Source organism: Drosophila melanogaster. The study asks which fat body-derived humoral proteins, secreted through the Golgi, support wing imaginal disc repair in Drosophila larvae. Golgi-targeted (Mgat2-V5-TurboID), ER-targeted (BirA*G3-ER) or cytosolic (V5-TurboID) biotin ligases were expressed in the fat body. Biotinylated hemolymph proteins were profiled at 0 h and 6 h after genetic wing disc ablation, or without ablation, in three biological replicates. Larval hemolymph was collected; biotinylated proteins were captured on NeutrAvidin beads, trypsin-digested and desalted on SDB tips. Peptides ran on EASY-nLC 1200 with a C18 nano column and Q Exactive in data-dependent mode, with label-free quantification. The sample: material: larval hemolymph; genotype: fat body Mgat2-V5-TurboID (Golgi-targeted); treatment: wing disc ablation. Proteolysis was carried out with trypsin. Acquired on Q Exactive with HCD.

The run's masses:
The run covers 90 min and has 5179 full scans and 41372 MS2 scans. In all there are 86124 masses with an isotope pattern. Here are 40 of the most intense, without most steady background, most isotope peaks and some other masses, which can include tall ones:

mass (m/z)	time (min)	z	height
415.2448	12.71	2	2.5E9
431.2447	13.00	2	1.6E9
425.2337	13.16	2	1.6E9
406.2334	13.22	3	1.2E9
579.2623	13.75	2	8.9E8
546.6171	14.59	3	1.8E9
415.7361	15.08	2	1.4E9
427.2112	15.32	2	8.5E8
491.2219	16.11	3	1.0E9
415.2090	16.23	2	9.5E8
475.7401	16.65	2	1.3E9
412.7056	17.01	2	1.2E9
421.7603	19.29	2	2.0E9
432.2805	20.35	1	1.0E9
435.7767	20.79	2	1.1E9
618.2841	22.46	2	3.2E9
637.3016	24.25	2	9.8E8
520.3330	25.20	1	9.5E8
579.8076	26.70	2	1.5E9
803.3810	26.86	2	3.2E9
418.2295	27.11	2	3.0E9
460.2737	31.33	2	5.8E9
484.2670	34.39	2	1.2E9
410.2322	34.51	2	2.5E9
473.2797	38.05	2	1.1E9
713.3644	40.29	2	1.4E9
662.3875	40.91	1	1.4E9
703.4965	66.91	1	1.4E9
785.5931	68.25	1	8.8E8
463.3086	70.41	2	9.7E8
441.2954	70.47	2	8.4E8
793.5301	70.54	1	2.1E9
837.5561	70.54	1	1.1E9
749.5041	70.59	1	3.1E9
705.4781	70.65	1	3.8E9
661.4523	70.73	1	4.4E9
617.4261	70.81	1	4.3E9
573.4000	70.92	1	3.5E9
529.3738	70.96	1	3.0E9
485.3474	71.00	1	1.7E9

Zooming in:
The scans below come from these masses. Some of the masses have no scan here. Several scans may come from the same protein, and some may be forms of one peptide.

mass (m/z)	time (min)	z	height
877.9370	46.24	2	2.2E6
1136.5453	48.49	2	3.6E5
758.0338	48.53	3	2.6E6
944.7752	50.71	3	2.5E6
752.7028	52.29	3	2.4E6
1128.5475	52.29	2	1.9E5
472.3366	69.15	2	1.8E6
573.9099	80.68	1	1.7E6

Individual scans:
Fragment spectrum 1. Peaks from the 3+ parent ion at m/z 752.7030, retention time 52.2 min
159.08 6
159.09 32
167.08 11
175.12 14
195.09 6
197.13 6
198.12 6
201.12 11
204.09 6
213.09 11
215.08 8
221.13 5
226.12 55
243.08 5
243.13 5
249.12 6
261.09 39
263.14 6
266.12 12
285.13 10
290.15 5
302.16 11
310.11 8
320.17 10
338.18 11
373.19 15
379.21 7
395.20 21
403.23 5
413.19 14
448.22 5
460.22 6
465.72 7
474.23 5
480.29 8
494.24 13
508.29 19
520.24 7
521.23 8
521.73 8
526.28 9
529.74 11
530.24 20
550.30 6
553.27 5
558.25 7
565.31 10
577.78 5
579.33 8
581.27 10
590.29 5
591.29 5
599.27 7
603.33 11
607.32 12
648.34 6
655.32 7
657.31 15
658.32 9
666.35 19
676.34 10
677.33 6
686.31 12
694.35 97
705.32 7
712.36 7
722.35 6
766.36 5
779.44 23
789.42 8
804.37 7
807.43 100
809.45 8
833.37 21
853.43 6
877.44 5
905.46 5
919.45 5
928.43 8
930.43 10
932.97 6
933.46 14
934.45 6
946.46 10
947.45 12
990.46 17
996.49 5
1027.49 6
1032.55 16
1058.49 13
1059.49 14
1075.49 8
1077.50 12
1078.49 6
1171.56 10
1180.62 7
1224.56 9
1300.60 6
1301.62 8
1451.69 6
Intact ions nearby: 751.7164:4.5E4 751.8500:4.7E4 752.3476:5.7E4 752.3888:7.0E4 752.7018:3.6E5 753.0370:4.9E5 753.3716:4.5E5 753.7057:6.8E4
Identified fragments:
520.24 → y4
657.31 → y5
804.37 → y6
990.46 → y7
1077.50 → y8
1224.56 → y9
201.12 → b2
338.18 → b3
395.20 → b4
508.29 → b5
565.31 → b6
694.35 → b7
807.43 → b8
1032.55 → b10
932.97 → b16 2+
261.09 → y2-H2O
1059.49 → y8-H2O
530.24 → y8-H2O 2+
320.17 → b3-H2O
676.34 → b7-H2O
789.42 → b8-H2O
480.29 → a5
666.35 → a7
779.44 → a8
195.09 → int HG
198.12 → int PQ-CO
226.12 → int PQ
243.13 → int EI
266.12 → int HQ
285.13 → int FH
373.19 → int PQF
379.21 → int HQI
413.19 → int FHQ
526.28 → int FHQI
558.25 → int SWFH
159.09 → Imm-W
Peptide candidates:
1) LSHGLGEIPQFSWFHQIEM, near certain, 99%
From: Larval serum protein 1 alpha chain (Lsp1alpha, P11995)

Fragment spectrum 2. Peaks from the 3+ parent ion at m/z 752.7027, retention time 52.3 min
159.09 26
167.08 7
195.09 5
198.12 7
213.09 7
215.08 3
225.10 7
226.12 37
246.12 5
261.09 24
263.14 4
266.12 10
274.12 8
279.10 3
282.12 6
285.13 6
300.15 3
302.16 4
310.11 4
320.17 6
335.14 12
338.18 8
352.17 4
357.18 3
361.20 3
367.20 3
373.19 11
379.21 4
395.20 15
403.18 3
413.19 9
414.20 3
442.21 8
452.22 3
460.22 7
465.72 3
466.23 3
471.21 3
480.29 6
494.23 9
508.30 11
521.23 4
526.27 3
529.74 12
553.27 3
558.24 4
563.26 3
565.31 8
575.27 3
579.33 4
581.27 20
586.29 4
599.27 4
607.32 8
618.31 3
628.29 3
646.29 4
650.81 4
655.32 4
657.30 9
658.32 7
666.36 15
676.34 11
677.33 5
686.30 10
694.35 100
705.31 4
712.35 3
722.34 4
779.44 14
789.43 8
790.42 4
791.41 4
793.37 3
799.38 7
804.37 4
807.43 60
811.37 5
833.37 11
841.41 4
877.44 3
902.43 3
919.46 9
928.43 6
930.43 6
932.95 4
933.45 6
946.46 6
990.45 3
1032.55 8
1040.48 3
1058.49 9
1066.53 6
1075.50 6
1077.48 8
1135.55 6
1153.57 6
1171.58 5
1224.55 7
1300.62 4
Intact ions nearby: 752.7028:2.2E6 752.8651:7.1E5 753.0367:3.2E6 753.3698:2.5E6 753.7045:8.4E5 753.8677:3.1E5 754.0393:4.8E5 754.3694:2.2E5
The same precursor as scan 1 and at about the same time. Recurring here: scan 1's b8, b10, b16 2+, y5, y6, y7, y8 and y9.
Identified fragments:
279.10 → y2
657.30 → y5
804.37 → y6
990.45 → y7
1077.48 → y8
1224.55 → y9
338.18 → b3
395.20 → b4
565.31 → b6
694.35 → b7
807.43 → b8
1032.55 → b10
932.95 → b16 2+
261.09 → y2-H2O
320.17 → b3-H2O
676.34 → b7-H2O
789.43 → b8-H2O
666.36 → a7
779.44 → a8
282.12 → int SHG
300.15 → int LGE
357.18 → int GLGE
373.19 → int PQF
379.21 → int HQI
413.19 → int FHQ
460.22 → int PQFS
471.21 → int WFH
526.27 → int FHQI
558.24 → int SWFH
159.09 → Imm-W
933.45 → b16 2+ iso1
Peptide candidates:
1) LSHGLGEIPQFSWFHQIEM, near certain, 99%
From: Larval serum protein 1 alpha chain (Lsp1alpha, P11995)

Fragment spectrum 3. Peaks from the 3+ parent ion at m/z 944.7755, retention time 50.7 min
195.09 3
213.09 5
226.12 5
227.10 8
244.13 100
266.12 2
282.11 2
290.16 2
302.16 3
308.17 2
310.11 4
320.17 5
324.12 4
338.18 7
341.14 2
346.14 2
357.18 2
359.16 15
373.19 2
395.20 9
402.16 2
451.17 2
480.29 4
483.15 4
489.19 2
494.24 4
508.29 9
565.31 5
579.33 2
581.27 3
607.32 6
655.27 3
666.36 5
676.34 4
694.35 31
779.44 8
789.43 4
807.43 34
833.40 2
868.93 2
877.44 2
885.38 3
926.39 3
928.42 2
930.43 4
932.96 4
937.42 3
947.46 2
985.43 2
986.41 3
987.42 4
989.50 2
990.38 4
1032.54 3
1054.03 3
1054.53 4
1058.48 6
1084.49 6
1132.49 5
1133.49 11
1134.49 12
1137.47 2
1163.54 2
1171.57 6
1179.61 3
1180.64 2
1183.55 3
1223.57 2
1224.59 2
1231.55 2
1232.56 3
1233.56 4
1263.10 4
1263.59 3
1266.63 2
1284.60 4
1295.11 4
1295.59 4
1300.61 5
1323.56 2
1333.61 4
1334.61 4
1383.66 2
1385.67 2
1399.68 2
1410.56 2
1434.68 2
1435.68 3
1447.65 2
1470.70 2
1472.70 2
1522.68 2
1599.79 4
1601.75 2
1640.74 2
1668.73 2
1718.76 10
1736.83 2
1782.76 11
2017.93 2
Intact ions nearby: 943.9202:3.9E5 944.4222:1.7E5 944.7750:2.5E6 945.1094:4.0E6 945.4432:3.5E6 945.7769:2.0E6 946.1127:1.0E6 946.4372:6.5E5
Against scan 1, this peptide measures about 576.22 Da heavier. The peaks in common include scan 1's b3, b4, b5, b6, b7, b8, b10 and b16 2+.
Identified fragments:
244.13 → y2
359.16 → y3
1134.49 → y18 2+
338.18 → b3
395.20 → b4
508.29 → b5
565.31 → b6
694.35 → b7
807.43 → b8
1032.54 → b10
1179.61 → b11
1266.63 → b12
1599.79 → b14
1736.83 → b15
868.93 → b15 2+
932.96 → b16 2+
989.50 → b17 2+
1054.03 → b18 2+
1295.11 → b22 2+
226.12 → y2-H2O
227.10 → y2-NH3
341.14 → y3-H2O
1782.76 → y14-H2O
320.17 → b3-H2O
676.34 → b7-H2O
789.43 → b8-H2O
1435.68 → b13-NH3
1334.61 → b23-H2O 2+
480.29 → a5
666.36 → a7
779.44 → a8
213.09 → int DP
266.12 → int HQ
308.17 → int HGL
357.18 → int GLGE
373.19 → int PQF
483.15 → int M(ox)GYD
1054.53 → b18 2+ iso1
Peptide candidates:
1) LSHGLGEIPQFSWFHQIEM(ox)GYDPQ, near certain, 99%
From: Larval serum protein 1 alpha chain (Lsp1alpha, P11995)

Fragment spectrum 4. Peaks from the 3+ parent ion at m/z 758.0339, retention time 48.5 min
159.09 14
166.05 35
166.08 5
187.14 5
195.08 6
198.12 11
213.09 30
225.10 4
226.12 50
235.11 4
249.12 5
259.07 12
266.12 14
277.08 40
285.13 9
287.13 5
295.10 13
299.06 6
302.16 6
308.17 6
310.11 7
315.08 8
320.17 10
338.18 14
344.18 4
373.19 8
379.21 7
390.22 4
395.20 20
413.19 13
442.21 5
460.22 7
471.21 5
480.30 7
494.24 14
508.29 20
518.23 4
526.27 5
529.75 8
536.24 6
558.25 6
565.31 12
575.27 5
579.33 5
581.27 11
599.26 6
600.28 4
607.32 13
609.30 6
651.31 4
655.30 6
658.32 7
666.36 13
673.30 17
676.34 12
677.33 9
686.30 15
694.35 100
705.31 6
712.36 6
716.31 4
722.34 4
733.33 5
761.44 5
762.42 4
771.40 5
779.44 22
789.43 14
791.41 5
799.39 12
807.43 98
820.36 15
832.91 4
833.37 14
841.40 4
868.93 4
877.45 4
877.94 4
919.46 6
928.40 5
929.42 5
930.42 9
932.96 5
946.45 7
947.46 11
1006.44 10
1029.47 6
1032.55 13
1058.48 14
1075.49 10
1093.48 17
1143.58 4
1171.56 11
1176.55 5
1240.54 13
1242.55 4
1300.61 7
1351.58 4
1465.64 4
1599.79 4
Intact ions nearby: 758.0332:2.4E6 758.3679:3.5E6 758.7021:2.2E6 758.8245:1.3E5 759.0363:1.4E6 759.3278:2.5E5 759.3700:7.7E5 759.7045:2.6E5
Relative to scan 1, the neutral mass is about 15.99 Da heavier. Recurring here: that scan's b3, b4, b6, b7, b8, b10 and b16 2+. Moved by the same mass: that scan's y4 to 536.24, y5 to 673.30, y6 to 820.36, y7 to 1006.44, y8 to 1093.48.
Identified fragments:
166.05 → y1
295.10 → y2
536.24 → y4
673.30 → y5
820.36 → y6
1006.44 → y7
1093.48 → y8
1240.54 → y9
1465.64 → y11
733.33 → y11 2+
338.18 → b3
395.20 → b4
565.31 → b6
694.35 → b7
807.43 → b8
1032.55 → b10
1599.79 → b14
868.93 → b15 2+
932.96 → b16 2+
277.08 → y2-H2O
344.18 → y3-CH4SO
518.23 → y4-H2O
609.30 → y5-CH4SO
1029.47 → y8-CH4SO
1176.55 → y9-CH4SO
1351.58 → y10-NH3
320.17 → b3-H2O
676.34 → b7-H2O
789.43 → b8-H2O
666.36 → a7
779.44 → a8
198.12 → int PQ-CO
225.10 → int SH
226.12 → int PQ
235.11 → int FS
266.12 → int HQ
285.13 → int FH
308.17 → int HGL
373.19 → int PQF
379.21 → int HQI
413.19 → int FHQ
460.22 → int PQFS
471.21 → int WFH
526.27 → int FHQI
558.25 → int SWFH
159.09 → Imm-W
Peptide candidates:
1) LSHGLGEIPQFSWFHQIEM(ox), near certain, 99%
From: Larval serum protein 1 alpha chain (Lsp1alpha, P11995)

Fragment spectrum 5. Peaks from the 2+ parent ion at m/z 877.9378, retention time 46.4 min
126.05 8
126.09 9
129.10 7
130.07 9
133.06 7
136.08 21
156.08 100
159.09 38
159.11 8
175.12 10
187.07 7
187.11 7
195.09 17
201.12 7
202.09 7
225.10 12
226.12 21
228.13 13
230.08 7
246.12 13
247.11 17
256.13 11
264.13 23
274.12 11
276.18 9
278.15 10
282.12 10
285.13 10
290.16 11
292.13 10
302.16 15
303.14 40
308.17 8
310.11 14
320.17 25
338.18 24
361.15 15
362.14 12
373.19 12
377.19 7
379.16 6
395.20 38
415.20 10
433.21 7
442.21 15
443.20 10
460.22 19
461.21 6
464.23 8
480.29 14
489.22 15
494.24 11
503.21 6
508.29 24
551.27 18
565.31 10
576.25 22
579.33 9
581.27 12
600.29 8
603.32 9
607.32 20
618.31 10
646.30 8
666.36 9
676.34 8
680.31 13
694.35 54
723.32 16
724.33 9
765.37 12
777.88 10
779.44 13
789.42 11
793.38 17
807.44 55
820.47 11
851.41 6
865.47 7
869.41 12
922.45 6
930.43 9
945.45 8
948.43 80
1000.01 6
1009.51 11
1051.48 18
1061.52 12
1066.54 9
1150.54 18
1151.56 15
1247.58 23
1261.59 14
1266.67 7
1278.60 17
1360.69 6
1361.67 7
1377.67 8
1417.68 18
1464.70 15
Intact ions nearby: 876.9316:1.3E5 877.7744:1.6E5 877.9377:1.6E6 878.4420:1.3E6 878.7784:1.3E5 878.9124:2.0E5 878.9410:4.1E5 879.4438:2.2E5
Relative to scan 2, the neutral mass is about 501.23 Da lighter. Recurring here: that scan's b3, b4, b6, b7 and b8. Moved by the same mass: that scan's y5 to 156.08 (y1 here), y6 to 303.14 (y2 here), y7 to 489.22 (y3 here), y8 to 576.25 (y4 here), y9 to 723.32 (y5 here).
Identified fragments:
156.08 → y1
303.14 → y2
489.22 → y3
576.25 → y4
723.32 → y5
948.43 → y7
1061.52 → y8
1247.58 → y10
1417.68 → y12
777.88 → y13 2+
201.12 → b2
338.18 → b3
395.20 → b4
508.29 → b5
565.31 → b6
694.35 → b7
807.44 → b8
285.13 → y2-H2O
930.43 → y7-H2O
320.17 → b3-H2O
377.19 → b4-H2O
676.34 → b7-H2O
789.42 → b8-H2O
480.29 → a5
666.36 → a7
779.44 → a8
187.07 → int GE
195.09 → int HG
225.10 → int SH
226.12 → int PQ
228.13 → int GLG
246.12 → int SW-CO
274.12 → int SW
282.12 → int SHG
308.17 → int HGL
373.19 → int PQF
460.22 → int PQFS
646.30 → int PQFSW
159.09 → Imm-W
Peptide candidates:
1) LSHGLGEIPQFSWFH, near certain, 99%
From: Larval serum protein 1 alpha chain (Lsp1alpha, P11995)

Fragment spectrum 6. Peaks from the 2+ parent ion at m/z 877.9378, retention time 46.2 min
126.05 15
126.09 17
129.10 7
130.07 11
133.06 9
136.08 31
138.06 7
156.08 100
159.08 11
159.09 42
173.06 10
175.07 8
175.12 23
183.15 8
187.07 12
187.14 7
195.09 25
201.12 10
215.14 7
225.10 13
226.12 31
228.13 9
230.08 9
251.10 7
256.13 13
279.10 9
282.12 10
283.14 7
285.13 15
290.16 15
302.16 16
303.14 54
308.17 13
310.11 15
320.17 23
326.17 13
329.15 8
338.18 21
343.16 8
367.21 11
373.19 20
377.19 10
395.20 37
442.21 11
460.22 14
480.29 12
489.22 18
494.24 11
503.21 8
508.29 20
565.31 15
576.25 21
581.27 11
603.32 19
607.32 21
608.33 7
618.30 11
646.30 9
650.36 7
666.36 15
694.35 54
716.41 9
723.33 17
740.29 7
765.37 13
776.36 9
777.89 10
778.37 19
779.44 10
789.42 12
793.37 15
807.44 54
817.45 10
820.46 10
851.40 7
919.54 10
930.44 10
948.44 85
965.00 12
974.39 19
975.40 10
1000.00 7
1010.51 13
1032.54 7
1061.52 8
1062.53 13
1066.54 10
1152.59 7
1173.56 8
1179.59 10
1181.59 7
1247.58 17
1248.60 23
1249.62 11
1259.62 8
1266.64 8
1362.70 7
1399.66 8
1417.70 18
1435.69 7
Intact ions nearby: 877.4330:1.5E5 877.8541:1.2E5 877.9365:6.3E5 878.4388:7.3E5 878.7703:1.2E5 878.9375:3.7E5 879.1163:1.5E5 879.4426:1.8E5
The same precursor as scan 5 and at about the same time. Recurring here: that scan's y3, y4, y5, y7, y8, y10, y12 and y13 2+.
Identified fragments:
156.08 → y1
303.14 → y2
489.22 → y3
576.25 → y4
723.33 → y5
948.44 → y7
1061.52 → y8
1247.58 → y10
1417.70 → y12
777.89 → y13 2+
201.12 → b2
338.18 → b3
395.20 → b4
508.29 → b5
565.31 → b6
694.35 → b7
807.44 → b8
1032.54 → b10
1266.64 → b12
285.13 → y2-H2O
930.44 → y7-H2O
320.17 → b3-H2O
377.19 → b4-H2O
789.42 → b8-H2O
1249.62 → b12-NH3
1435.69 → b13-NH3
367.21 → a4
480.29 → a5
666.36 → a7
779.44 → a8
159.08 → int GE-CO
187.07 → int GE
195.09 → int HG
225.10 → int SH
226.12 → int PQ
228.13 → int GLG
282.12 → int SHG
308.17 → int HGL
373.19 → int PQF
460.22 → int PQFS
646.30 → int PQFSW
159.09 → Imm-W
Peptide candidates:
1) LSHGLGEIPQFSWFH, near certain, 99%
From: Larval serum protein 1 alpha chain (Lsp1alpha, P11995)

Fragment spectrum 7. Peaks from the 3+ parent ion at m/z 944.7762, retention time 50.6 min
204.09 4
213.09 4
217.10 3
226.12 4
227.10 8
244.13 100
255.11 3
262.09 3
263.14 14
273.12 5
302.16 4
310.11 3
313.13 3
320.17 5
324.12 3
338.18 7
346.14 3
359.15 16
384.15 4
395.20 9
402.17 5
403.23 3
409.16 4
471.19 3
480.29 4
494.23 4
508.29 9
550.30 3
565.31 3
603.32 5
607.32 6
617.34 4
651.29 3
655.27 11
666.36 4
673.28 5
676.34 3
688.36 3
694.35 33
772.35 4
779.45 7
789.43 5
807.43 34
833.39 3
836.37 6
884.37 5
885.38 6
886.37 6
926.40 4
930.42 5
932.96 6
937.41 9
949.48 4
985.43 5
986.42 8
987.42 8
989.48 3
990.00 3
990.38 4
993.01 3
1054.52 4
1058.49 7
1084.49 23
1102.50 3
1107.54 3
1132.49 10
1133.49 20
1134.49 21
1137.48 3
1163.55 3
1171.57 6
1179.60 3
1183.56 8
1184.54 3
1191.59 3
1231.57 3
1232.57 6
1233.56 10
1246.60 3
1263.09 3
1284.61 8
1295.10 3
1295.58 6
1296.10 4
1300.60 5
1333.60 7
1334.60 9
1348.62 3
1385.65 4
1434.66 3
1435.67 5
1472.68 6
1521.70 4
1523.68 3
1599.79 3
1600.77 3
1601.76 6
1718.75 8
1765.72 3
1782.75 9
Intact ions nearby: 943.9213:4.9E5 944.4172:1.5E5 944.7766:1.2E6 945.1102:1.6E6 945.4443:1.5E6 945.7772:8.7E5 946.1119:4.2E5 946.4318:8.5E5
The same precursor as scan 3 and at about the same time. Recurring here: that scan's b8, b11, b14, b16 2+, b22 2+, y2, y3 and y18 2+.
Identified fragments:
244.13 → y2
359.15 → y3
1134.49 → y18 2+
338.18 → b3
395.20 → b4
508.29 → b5
565.31 → b6
694.35 → b7
807.43 → b8
1179.60 → b11
1599.79 → b14
932.96 → b16 2+
1295.10 → b22 2+
226.12 → y2-H2O
227.10 → y2-NH3
1782.75 → y14-H2O
1102.50 → y18-CH4SO 2+
320.17 → b3-H2O
676.34 → b7-H2O
789.43 → b8-H2O
1435.67 → b13-NH3
1334.60 → b23-H2O 2+
480.29 → a5
666.36 → a7
213.09 → int DP
Peptide candidates:
1) LSHGLGEIPQFSWFHQIEM(ox)GYDPQ, very likely, 90%
From: Larval serum protein 1 alpha chain (Lsp1alpha, P11995)

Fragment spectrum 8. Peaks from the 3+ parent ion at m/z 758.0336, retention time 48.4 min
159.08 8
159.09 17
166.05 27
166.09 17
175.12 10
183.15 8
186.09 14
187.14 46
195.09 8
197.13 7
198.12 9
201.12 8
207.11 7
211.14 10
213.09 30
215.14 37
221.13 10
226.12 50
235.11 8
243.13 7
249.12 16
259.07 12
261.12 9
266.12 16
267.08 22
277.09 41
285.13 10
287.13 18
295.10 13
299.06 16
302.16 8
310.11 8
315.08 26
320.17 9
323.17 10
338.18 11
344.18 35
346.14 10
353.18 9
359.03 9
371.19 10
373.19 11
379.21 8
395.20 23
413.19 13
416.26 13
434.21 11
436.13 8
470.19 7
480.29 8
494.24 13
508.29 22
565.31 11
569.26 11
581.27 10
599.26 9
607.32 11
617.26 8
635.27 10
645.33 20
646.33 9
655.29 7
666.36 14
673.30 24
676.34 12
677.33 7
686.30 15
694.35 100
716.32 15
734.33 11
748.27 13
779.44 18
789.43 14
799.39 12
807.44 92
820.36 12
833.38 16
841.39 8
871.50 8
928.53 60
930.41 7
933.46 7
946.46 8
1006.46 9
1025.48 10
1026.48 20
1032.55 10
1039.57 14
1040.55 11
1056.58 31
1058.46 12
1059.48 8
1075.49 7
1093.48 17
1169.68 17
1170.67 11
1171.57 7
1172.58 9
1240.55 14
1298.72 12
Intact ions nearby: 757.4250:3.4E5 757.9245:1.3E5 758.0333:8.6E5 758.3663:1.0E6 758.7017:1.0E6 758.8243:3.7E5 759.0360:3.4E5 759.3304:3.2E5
The same precursor as scan 4 and at about the same time. The peaks in common include scan 4's b8, b10, y1, y2, y5, y6, y8 and y9.
Identified fragments:
166.05 → y1
295.10 → y2
673.30 → y5
820.36 → y6
1093.48 → y8
1240.55 → y9
201.12 → b2
338.18 → b3
395.20 → b4
508.29 → b5
565.31 → b6
694.35 → b7
807.44 → b8
1032.55 → b10
277.09 → y2-H2O
344.18 → y3-CH4SO
655.29 → y5-H2O
320.17 → b3-H2O
676.34 → b7-H2O
789.43 → b8-H2O
480.29 → a5
666.36 → a7
779.44 → a8
353.18 → int QIE-H2O
371.19 → int QIE
373.19 → int PQF
379.21 → int HQI
159.09 → Imm-W
Peptide candidates:
1) LSHGLGEIPQFSWFHQIEM(ox), near certain, 99%
From: Larval serum protein 1 alpha chain (Lsp1alpha, P11995)

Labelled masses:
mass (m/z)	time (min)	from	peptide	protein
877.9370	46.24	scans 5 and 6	LSHGLGEIPQFSWFH	Lsp1alpha
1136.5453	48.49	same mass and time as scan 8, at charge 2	LSHGLGEIPQFSWFHQIEM(ox)	Lsp1alpha
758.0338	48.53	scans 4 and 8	LSHGLGEIPQFSWFHQIEM(ox)	Lsp1alpha
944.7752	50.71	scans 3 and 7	LSHGLGEIPQFSWFHQIEM(ox)GYDPQ	Lsp1alpha
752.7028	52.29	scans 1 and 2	LSHGLGEIPQFSWFHQIEM	Lsp1alpha
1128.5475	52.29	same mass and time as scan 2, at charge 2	LSHGLGEIPQFSWFHQIEM	Lsp1alpha
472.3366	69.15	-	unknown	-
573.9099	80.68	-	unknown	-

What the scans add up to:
- Scans 1, 2, 3, 4, 5, 6, 7 and 8: 3 peptides of Larval serum protein 1 alpha chain (Lsp1alpha, P11995). These scans cover residues 370-393 of its 816 residues.